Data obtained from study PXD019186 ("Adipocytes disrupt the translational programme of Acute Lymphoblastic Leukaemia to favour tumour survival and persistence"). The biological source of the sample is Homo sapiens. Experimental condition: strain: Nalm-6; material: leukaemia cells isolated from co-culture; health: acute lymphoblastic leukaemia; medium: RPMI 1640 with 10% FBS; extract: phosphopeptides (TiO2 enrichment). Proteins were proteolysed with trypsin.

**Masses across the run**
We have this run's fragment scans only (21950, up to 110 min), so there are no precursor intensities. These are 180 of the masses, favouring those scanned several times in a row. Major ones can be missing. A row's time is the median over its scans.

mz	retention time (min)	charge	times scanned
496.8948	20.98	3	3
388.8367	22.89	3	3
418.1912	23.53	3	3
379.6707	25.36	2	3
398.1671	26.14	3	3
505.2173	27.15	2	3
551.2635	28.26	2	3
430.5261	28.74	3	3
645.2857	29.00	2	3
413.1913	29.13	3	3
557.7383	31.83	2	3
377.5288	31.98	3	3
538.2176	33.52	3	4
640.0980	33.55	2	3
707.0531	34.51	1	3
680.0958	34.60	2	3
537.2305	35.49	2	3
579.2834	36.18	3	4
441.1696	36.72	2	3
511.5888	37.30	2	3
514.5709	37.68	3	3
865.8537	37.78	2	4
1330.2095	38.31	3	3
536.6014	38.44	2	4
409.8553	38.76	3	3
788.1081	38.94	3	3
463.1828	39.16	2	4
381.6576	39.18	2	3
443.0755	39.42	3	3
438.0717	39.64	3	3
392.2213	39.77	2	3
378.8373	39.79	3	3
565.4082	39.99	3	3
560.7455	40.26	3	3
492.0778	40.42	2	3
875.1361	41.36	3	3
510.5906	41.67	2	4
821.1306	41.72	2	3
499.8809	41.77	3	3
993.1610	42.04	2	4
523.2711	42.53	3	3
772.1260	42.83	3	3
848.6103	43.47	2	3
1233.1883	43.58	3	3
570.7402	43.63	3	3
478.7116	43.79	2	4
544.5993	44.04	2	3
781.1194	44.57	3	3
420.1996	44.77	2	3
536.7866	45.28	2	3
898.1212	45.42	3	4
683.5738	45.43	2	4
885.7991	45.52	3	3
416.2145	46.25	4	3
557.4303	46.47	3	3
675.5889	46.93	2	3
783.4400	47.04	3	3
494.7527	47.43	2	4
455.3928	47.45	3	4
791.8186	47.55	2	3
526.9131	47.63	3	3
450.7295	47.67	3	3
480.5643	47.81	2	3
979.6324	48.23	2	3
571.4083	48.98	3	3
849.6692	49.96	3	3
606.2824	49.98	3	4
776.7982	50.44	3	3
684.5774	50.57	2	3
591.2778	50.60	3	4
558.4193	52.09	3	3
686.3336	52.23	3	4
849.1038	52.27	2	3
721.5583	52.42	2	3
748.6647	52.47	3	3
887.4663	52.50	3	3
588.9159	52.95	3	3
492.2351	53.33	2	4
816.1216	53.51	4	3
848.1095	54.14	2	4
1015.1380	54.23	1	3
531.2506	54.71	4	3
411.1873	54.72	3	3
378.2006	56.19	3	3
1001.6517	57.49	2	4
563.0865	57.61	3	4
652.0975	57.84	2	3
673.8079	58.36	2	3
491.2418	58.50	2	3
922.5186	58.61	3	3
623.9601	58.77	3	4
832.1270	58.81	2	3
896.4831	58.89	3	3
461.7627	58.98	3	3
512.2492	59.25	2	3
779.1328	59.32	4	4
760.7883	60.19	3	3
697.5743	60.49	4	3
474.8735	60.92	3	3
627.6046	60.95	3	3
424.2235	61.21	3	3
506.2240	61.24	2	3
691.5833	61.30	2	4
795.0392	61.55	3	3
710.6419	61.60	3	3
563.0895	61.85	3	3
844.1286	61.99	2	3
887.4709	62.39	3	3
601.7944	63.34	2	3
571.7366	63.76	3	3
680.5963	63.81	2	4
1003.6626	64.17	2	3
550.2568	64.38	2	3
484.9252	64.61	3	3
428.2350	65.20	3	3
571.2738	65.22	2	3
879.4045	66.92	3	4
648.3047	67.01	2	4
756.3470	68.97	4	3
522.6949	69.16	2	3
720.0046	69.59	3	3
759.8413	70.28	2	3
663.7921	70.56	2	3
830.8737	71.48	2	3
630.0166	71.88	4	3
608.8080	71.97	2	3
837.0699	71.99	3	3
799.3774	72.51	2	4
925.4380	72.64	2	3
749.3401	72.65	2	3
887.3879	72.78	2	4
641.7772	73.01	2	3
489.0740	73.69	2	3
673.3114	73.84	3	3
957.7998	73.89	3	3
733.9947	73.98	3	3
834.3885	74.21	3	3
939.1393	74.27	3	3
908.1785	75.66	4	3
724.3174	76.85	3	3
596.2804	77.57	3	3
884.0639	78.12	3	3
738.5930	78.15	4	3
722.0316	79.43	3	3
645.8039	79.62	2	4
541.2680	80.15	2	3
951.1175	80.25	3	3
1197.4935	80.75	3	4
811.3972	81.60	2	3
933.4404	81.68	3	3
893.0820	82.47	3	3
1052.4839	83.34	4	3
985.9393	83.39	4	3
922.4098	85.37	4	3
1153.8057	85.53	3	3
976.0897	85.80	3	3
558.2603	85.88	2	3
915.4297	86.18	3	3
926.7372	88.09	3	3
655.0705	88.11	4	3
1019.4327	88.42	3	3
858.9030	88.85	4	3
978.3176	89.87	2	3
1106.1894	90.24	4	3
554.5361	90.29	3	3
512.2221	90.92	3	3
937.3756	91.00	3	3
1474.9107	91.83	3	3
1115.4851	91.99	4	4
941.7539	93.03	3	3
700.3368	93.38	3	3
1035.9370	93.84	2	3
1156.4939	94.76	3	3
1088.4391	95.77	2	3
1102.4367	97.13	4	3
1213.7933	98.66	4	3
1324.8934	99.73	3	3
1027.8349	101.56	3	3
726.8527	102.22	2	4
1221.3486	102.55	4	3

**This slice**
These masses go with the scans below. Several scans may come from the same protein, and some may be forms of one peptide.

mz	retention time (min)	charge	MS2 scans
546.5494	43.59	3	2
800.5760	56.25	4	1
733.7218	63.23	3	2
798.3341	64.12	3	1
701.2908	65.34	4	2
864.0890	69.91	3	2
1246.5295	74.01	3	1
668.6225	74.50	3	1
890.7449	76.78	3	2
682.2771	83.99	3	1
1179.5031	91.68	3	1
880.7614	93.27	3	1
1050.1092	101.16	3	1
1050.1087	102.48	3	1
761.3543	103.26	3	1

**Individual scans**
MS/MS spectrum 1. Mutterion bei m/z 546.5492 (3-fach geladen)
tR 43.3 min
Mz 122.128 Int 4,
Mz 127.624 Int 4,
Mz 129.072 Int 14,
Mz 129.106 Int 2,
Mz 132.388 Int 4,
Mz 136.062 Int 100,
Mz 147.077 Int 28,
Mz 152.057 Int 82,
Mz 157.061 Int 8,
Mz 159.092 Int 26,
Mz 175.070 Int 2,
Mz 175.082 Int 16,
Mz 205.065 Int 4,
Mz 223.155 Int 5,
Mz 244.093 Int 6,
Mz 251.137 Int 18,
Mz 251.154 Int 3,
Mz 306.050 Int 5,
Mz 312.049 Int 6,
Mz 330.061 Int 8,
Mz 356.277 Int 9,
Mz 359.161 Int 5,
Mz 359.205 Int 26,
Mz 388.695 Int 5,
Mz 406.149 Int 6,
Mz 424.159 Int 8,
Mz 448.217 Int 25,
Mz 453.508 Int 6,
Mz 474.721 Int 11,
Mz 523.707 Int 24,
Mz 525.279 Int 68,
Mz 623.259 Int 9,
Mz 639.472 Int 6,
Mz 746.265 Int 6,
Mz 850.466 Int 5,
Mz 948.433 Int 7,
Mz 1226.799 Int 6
Suggested sequence: no peptide assigned

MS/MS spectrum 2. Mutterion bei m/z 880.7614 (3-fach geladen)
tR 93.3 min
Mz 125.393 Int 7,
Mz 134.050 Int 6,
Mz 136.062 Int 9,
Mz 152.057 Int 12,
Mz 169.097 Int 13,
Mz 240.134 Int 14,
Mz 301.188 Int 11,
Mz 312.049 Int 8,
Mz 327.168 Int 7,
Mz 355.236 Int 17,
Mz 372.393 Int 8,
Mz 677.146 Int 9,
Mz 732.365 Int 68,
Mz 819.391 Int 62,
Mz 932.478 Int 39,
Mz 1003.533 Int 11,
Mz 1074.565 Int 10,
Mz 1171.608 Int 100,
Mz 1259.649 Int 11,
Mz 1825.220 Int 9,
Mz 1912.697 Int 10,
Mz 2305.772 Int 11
Suggested sequence: KSSVDLNQVSMLS[+79.9663]PAALSPASSSQR
Probability correct: 0.45
Runners-up: KS[+79.9663]SVDLNQVSMLSPAALSPASSSQR, 0.15; KSSVDLNQVS[+79.9663]MLSPAALSPASSSQR, 0.15; KSS[+79.9663]VDLNQVSMLSPAALSPASSSQR, 0.10
From: Transcription factor SPT20 homolog (SUPT20H, Q8NEM7)
Labelled peaks for the leading candidate:
732.365 y7
819.391 y8 +S
932.478 y9 +L
1003.533 y10 +A
1074.565 y11 +A
1171.608 y12 +P
169.097 int PA
240.134 int PAA

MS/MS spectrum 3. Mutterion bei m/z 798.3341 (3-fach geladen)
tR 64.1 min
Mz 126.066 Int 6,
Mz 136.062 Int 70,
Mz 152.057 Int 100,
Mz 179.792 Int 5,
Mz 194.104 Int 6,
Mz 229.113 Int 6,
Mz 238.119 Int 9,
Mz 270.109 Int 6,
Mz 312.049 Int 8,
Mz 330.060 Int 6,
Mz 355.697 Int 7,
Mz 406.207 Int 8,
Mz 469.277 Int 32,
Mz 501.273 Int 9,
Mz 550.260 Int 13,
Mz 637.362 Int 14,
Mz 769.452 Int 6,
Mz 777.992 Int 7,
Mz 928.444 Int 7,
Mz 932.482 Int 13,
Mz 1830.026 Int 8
Suggested sequence: unidentified

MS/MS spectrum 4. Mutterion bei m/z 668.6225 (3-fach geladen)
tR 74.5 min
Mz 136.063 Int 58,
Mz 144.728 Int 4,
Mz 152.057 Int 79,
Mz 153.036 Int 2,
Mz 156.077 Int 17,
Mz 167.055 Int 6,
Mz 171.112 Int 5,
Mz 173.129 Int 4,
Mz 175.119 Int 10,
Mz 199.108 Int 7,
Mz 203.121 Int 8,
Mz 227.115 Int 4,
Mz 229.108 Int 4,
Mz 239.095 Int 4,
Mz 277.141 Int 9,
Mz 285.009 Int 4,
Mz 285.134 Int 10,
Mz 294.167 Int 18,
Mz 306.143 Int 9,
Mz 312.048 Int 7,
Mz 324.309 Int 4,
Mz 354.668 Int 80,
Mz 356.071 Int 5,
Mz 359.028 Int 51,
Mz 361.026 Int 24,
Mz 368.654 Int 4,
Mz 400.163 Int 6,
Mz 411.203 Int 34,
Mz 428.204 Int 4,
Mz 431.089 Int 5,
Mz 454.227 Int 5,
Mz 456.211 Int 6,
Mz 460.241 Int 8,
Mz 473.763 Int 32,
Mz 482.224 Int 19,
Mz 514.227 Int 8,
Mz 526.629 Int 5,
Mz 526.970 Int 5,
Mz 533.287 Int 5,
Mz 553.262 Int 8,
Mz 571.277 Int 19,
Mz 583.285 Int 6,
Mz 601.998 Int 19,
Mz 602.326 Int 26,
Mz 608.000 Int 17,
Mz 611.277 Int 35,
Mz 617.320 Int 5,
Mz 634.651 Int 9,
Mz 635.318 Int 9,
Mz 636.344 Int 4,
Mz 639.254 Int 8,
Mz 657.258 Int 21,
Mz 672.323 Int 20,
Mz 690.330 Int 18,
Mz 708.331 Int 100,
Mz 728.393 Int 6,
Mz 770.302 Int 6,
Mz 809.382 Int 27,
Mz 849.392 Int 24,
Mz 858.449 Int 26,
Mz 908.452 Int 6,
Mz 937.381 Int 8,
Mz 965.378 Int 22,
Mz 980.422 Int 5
Suggested sequence: FHDTSS[+79.9663]PLMVTPPSAEAH
Probability correct: 0.65
Runners-up: FHDTS[+79.9663]SPLMVTPPSAEAH, 0.20; FHDT[+79.9663]SSPLMVTPPSAEAH, 0.10
From: Epidermal growth factor receptor substrate 15-like 1 (EPS15L1, Q9UBC2)
Labelled peaks for the leading candidate:
156.077 y1 +H
227.115 y2 +A
514.227 y5 +SAE
611.277 y6 +P
306.143 y6^2
708.331 y7 +P
354.668 y7^2
809.382 y8 +T
908.452 y9 +V
285.134 b2 +FH
400.163 b3 +D
965.378 b8
690.330 y7-18
657.258 b6-98
937.381 a8
456.211 int PSAEA
482.224 int PPSAE
553.262 int PPSAEA

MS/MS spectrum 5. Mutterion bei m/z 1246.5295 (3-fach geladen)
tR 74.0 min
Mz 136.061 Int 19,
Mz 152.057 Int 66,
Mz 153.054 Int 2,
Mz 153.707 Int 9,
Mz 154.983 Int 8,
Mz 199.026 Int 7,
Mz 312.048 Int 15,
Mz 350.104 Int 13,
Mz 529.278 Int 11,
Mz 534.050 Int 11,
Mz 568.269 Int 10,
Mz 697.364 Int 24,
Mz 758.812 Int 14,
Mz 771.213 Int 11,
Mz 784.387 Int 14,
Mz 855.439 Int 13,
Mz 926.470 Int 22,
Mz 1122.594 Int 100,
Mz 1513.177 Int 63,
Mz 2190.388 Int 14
Suggested sequence: SPASAEAPGDSGERSEGEAMEIC[+57.0215]S[+79.9663]EPVAASPAPAGER isolated at M+1
Probability correct: 0.20
Runners-up: SPASAEAPGDS[+79.9663]GERSEGEAMEIC[+57.0215]SEPVAASPAPAGER isolated at M+1, 0.20; SPASAEAPGDSGERS[+79.9663]EGEAMEIC[+57.0215]SEPVAASPAPAGER isolated at M+1, 0.15
From: Zinc finger protein 511 (ZNF511, Q8NB15), if the peptide is right
Labelled peaks for the leading candidate:
529.278 y5
697.364 y7 +PA
784.387 y8 +S
855.439 y9 +A
926.470 y10 +A
1122.594 y12 +PV
1513.177 y30-98^2

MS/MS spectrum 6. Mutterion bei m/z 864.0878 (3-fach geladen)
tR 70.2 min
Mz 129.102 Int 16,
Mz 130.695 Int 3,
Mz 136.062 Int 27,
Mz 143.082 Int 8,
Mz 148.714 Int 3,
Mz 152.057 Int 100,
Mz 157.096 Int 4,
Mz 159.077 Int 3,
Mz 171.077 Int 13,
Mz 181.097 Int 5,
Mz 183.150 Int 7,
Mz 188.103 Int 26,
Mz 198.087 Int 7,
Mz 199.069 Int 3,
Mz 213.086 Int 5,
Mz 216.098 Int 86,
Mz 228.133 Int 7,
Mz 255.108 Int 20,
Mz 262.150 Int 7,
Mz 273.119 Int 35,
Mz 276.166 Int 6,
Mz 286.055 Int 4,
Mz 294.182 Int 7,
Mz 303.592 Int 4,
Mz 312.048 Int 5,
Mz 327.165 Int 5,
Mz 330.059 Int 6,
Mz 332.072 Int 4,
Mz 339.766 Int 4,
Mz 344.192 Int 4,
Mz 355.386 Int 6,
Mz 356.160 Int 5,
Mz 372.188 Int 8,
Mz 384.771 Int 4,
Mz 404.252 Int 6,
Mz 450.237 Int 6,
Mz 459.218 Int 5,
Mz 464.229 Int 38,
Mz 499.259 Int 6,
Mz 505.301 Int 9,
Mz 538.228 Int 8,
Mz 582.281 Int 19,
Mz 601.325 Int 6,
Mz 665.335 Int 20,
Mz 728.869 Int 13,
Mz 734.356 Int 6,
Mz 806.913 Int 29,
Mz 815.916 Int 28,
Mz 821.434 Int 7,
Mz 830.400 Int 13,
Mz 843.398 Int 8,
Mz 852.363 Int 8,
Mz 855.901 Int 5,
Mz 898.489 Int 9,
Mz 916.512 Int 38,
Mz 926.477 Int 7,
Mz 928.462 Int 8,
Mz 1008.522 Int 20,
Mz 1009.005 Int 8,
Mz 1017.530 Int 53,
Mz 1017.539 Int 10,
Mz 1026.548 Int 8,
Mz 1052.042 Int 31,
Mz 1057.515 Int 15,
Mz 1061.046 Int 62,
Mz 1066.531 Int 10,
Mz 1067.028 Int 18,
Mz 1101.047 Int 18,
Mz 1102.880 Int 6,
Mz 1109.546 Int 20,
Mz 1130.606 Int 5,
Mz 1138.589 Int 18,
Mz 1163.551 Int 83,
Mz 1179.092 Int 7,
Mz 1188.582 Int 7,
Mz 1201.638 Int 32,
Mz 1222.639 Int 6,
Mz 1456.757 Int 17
Suggested sequence: NTGVSPASRPS[+79.9663]PGTPTSPSNLTSGLK
Probability correct: 0.75
Runners-up: NTGVSPAS[+79.9663]RPSPGTPTSPSNLTSGLK, 0.05; NTGVSPASRPSPGT[+79.9663]PTSPSNLTSGLK, 0.05
From: Regulation of nuclear pre-mRNA domain-containing protein 2 (RPRD2, Q5VT52)
Labelled peaks for the leading candidate:
404.252 y4
505.301 y5 +T
916.512 y9
1201.638 y12 +PTS
601.325 y12^2
1456.757 y15 +PGT
1066.531 y21^2
216.098 b2 +NT
273.119 b3 +G
372.188 b4 +V
459.218 b5 +S
129.102 y1-18
898.489 y9-18
1009.005 y20-18^2
1017.530 y21-98^2
1057.515 y21-18^2
1061.046 y22-98^2
1101.047 y22-18^2
1179.092 y24-18^2
198.087 b2-18
199.069 b2-17
255.108 b3-18
188.103 a2
344.192 a4
157.096 int GV
159.077 int TG
228.133 int NL
1067.028 y21^2 13C

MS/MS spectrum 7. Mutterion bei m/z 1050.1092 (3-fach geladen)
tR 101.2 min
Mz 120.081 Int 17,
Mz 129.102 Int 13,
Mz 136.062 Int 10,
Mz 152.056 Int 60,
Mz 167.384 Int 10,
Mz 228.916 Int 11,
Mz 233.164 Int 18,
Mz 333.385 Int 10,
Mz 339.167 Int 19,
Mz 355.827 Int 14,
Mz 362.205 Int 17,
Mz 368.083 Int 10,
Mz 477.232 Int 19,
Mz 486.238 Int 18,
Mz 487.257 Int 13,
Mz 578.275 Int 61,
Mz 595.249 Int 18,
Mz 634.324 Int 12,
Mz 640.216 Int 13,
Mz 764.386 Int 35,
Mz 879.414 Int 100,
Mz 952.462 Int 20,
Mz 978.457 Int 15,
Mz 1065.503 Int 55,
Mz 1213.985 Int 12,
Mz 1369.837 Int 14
Suggested sequence: LFSGTQIS[+79.9663]TIAESEDS[+79.9663]QESVDSVTDSQK
Probability correct: 0.20
Runners-up: LFSGTQISTIAES[+79.9663]EDS[+79.9663]QESVDSVTDSQK, 0.15; LFSGTQIS[+79.9663]TIAES[+79.9663]EDSQESVDSVTDSQK, 0.15; LFSGTQIST[+79.9663]IAESEDS[+79.9663]QESVDSVTDSQK, 0.10
From: Isoform 2 of Cyclic AMP-responsive element-binding protein 1 (CREB1, P16220-1) (or a close relative), if the peptide is right
Labelled peaks for the leading candidate:
362.205 y3 +SQK
477.232 y4 +D
578.275 y5 +T
764.386 y7 +SV
879.414 y8 +D
978.457 y9 +V
1065.503 y10 +S
634.324 b6
129.102 y1-18
233.164 a2
120.081 F immonium

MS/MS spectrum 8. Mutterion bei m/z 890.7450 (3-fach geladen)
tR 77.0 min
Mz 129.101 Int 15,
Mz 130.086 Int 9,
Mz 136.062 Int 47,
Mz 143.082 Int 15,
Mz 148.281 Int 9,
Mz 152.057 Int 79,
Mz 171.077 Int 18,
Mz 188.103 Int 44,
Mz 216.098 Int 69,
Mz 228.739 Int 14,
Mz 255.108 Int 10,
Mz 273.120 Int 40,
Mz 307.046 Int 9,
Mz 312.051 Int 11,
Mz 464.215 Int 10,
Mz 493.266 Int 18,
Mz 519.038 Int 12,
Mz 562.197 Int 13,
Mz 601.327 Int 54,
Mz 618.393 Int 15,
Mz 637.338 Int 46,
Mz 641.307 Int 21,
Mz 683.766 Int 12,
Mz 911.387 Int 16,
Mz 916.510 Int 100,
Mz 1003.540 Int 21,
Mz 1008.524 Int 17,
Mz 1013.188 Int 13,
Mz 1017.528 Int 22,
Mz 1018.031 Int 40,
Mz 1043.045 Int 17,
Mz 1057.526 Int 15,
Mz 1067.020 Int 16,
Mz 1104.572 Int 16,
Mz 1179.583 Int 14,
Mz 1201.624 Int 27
Suggested sequence: NTGVS[+79.9663]PASRPS[+79.9663]PGTPTSPSNLTSGLK
Probability correct: 0.60
Runners-up: NTGVS[+79.9663]PAS[+79.9663]RPSPGTPTSPSNLTSGLK, 0.10; NTGVS[+79.9663]PASRPSPGT[+79.9663]PTSPSNLTSGLK, 0.05; NTGVSPAS[+79.9663]RPS[+79.9663]PGTPTSPSNLTSGLK, 0.05
From: Regulation of nuclear pre-mRNA domain-containing protein 2 (RPRD2, Q5VT52)
Labelled peaks for the leading candidate:
618.393 y6
916.510 y9 +PSN
1003.540 y10 +S
1104.572 y11 +T
1201.624 y12 +P
601.327 y12^2
216.098 b2 +NT
273.120 b3 +G
129.101 y1-18
130.086 y1-17
493.266 y10-18^2
1017.528 y21-98^2
1057.526 y21-18^2
255.108 b3-18
188.103 a2
1018.031 y21-98^2 13C

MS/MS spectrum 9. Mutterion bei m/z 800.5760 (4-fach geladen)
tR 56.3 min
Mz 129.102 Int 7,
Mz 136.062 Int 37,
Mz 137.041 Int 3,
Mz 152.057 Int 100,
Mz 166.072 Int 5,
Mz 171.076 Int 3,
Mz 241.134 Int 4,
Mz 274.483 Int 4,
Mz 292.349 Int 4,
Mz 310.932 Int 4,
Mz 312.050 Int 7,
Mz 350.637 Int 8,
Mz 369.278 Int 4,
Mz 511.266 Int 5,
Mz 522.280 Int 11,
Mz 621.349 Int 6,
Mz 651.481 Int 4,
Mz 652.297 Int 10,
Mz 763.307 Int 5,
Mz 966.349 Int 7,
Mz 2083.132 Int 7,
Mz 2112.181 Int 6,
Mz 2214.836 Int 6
Suggested sequence: not identified

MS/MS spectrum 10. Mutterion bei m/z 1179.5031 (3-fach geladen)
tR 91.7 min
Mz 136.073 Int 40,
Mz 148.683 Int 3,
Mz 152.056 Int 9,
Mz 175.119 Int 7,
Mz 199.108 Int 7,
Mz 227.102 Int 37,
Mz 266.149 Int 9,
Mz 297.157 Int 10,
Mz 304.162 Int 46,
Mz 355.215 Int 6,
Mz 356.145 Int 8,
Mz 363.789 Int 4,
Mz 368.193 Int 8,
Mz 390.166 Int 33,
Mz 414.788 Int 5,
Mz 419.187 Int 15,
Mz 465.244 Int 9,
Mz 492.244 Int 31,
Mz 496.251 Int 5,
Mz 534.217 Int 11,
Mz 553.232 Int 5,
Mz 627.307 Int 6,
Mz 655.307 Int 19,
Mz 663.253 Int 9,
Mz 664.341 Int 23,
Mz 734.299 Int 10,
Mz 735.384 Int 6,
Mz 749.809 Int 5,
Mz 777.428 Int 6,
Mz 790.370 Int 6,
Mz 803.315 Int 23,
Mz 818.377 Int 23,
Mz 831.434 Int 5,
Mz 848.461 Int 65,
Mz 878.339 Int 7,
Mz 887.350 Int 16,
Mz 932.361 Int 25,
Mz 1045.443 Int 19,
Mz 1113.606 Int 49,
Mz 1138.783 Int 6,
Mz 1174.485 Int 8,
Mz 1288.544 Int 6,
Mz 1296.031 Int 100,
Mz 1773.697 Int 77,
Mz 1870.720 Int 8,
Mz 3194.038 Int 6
Suggested sequence: LAPAPAQAGAPPAPEYYPEEDEELES[+79.9663]AEDDER
Probability correct: 0.90
From: Sin3 histone deacetylase corepressor complex component SDS3 (SUDS3, Q9H7L9)
Labelled peaks:
175.119 y1 +R
304.162 y2 +E
419.187 y3 +D
534.217 y4 +D
663.253 y5 +E
734.299 y6 +A
777.428 b9
848.461 b10 +A
1113.606 b13 +PPA
803.315 y7-98
932.361 y8-98
1045.443 y9-98
1174.485 y10-98
1773.697 y15-98
887.350 y15-98^2
1296.031 y22-98^2
831.434 b10-17
199.108 int PE-28
227.102 int PE
266.149 int PAP
297.157 int PAQ
356.145 int PEE
368.193 int APAQ
390.166 int PEY
465.244 int PAPAQ
492.244 int PPAPE
496.251 int PAQAGA
553.232 int PEYY
655.307 int PPAPEY
136.073 Y immonium

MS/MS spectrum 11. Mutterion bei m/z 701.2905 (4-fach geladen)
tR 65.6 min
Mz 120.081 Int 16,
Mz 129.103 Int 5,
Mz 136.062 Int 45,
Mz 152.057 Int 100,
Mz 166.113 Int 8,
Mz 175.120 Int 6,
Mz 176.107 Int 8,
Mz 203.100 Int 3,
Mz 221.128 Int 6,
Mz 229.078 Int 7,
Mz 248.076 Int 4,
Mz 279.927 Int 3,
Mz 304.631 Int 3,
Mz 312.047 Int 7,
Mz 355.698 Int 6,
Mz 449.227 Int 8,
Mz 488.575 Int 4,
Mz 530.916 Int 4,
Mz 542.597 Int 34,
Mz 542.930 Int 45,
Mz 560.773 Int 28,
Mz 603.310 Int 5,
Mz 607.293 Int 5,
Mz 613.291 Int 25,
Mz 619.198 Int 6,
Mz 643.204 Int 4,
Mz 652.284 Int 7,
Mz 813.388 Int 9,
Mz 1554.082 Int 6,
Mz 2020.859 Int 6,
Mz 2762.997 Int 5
Suggested sequence: FT[+79.9663]GSFDDDPDPHRDPYGEEVDRR
Probability correct: 0.30
Runners-up: FTGS[+79.9663]FDDDPDPHRDPYGEEVDRR, 0.25
From: Protein transport protein Sec16A (SEC16A, O15027), if the peptide is right
Labelled peaks for the leading candidate:
175.120 y1 +R
166.113 y2^2 +R
560.773 y9^2
813.388 y13^2
542.597 y13^3
613.291 y15^3 +PD
120.081 F immonium
542.930 y13^3 13C

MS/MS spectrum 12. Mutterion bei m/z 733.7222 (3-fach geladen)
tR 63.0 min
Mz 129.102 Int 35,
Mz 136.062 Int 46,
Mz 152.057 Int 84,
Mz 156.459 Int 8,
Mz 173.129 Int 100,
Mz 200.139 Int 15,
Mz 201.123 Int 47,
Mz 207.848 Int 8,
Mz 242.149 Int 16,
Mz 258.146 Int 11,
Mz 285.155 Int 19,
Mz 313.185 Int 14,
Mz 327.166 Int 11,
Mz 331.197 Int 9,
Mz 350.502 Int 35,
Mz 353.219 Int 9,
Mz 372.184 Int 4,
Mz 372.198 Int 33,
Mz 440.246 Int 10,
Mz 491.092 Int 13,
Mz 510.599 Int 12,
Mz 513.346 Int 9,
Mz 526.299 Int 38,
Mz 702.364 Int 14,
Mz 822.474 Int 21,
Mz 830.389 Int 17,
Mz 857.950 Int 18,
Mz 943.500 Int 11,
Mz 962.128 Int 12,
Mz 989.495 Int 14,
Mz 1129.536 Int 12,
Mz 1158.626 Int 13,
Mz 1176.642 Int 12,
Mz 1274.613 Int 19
Suggested sequence: SLGNILQAKPTSS[+79.9663]PAKGPPQK
Probability correct: 0.70
Runners-up: SLGNILQAKPTS[+79.9663]SPAKGPPQK, 0.15; SLGNILQAKPT[+79.9663]SSPAKGPPQK, 0.05
From: Treacle protein (TCOF1, Q13428)
Labelled peaks for the leading candidate:
526.299 y5
822.474 y8 +PAK
989.495 y9 +S[+79.9663]
1274.613 y12 +PTS
857.950 y16^2
201.123 b2 +SL
258.146 b3 +G
372.184 b4 +N
129.102 y1-18
1176.642 y12-98
173.129 a2
285.155 int LGN
313.185 int LQA

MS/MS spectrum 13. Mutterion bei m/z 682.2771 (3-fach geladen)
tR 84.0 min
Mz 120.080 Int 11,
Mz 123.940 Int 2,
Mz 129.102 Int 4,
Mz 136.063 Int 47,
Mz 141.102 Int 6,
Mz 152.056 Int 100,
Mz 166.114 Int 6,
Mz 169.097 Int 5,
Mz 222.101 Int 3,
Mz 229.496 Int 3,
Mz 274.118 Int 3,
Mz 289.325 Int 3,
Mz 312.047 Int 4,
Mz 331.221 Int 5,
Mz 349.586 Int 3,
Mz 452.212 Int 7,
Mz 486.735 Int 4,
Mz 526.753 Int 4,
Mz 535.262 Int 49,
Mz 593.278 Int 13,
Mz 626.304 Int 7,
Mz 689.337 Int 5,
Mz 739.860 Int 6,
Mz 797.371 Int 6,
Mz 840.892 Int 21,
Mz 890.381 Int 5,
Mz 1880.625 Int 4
Suggested sequence: APS[+79.9663]DTGSLS[+79.9663]PPWDQDRR
Probability correct: 0.55
Runners-up: APSDTGS[+79.9663]LS[+79.9663]PPWDQDRR, 0.15; APSDT[+79.9663]GSLS[+79.9663]PPWDQDRR, 0.10
From: Melanoma inhibitory activity protein 2 (MIA2, Q96PC5), if the peptide is right
Labelled peaks for the leading candidate:
331.221 y2 +RR
166.114 y2^2
689.337 y5 +DQD
486.735 y7^2 +PW
535.262 y8^2 +P
169.097 b2 +AP
526.753 y8-17^2
141.102 a2

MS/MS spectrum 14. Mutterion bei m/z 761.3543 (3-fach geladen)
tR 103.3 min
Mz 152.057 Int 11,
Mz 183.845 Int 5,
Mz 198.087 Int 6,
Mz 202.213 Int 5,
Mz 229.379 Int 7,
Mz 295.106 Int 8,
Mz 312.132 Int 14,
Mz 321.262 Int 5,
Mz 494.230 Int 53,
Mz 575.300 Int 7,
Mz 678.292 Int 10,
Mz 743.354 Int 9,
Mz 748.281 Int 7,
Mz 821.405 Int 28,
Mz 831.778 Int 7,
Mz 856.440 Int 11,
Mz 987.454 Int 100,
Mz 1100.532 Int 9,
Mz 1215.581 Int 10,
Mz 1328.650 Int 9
Suggested sequence: no reliable match

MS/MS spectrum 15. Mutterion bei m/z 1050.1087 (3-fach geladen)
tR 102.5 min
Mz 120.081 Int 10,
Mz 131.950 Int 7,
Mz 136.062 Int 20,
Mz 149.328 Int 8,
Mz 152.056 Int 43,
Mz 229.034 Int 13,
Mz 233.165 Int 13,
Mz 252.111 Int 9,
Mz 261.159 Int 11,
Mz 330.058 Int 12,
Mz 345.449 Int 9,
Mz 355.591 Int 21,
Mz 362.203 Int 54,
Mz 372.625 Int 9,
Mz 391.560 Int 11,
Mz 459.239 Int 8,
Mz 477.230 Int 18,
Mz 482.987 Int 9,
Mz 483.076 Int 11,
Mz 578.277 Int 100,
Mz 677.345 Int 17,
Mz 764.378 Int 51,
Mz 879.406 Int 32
Suggested sequence: LFS[+79.9663]GTQISTIAESEDSQES[+79.9663]VDSVTDSQK
Probability correct: 0.15
Runners-up: LFSGTQIS[+79.9663]TIAESEDSQES[+79.9663]VDSVTDSQK, 0.10; LFSGTQISTIAESEDS[+79.9663]QES[+79.9663]VDSVTDSQK, 0.10; LFSGTQISTIAES[+79.9663]EDSQES[+79.9663]VDSVTDSQK, 0.10
From: Isoform 2 of Cyclic AMP-responsive element-binding protein 1 (CREB1, P16220-1) (or a close relative), if the peptide is right
Labelled peaks for the leading candidate:
362.203 y3 +SQK
477.230 y4 +D
578.277 y5 +T
677.345 y6 +V
764.378 y7 +S
879.406 y8 +D
261.159 b2 +LF
233.165 a2
120.081 F immonium

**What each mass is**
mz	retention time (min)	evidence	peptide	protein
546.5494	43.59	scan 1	unknown	-
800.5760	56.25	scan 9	unknown	-
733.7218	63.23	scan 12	SLGNILQAKPTSS[+79.9663]PAKGPPQK (site uncertain)	TCOF1
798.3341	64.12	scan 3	unknown	-
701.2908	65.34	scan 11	FT[+79.9663]GSFDDDPDPHRDPYGEEVDRR (only a guess)	SEC16A, if the peptide is right
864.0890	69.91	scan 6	NTGVSPASRPS[+79.9663]PGTPTSPSNLTSGLK (site uncertain)	RPRD2
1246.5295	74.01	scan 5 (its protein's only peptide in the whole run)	SPASAEAPGDSGERSEGEAMEIC[+57.0215]S[+79.9663]EPVAASPAPAGER isolated at M+1 (only a guess)	ZNF511, if the peptide is right (rests on one peptide)
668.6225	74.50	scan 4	FHDTSS[+79.9663]PLMVTPPSAEAH (site uncertain)	EPS15L1
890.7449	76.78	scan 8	NTGVS[+79.9663]PASRPS[+79.9663]PGTPTSPSNLTSGLK (site uncertain)	RPRD2
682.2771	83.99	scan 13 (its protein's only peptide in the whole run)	APS[+79.9663]DTGSLS[+79.9663]PPWDQDRR (uncertain)	MIA2, if the peptide is right (rests on one peptide)
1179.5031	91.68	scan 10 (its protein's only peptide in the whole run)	LAPAPAQAGAPPAPEYYPEEDEELES[+79.9663]AEDDER	SUDS3 (rests on one peptide)
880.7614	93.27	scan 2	KSSVDLNQVSMLS[+79.9663]PAALSPASSSQR (site uncertain)	SUPT20H
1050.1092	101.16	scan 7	LFSGTQIS[+79.9663]TIAESEDS[+79.9663]QESVDSVTDSQK (only a guess)	CREB1 (or a close relative), if the peptide is right
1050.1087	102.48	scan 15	LFS[+79.9663]GTQISTIAESEDSQES[+79.9663]VDSVTDSQK (only a guess)	CREB1 (or a close relative), if the peptide is right
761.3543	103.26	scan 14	unknown	-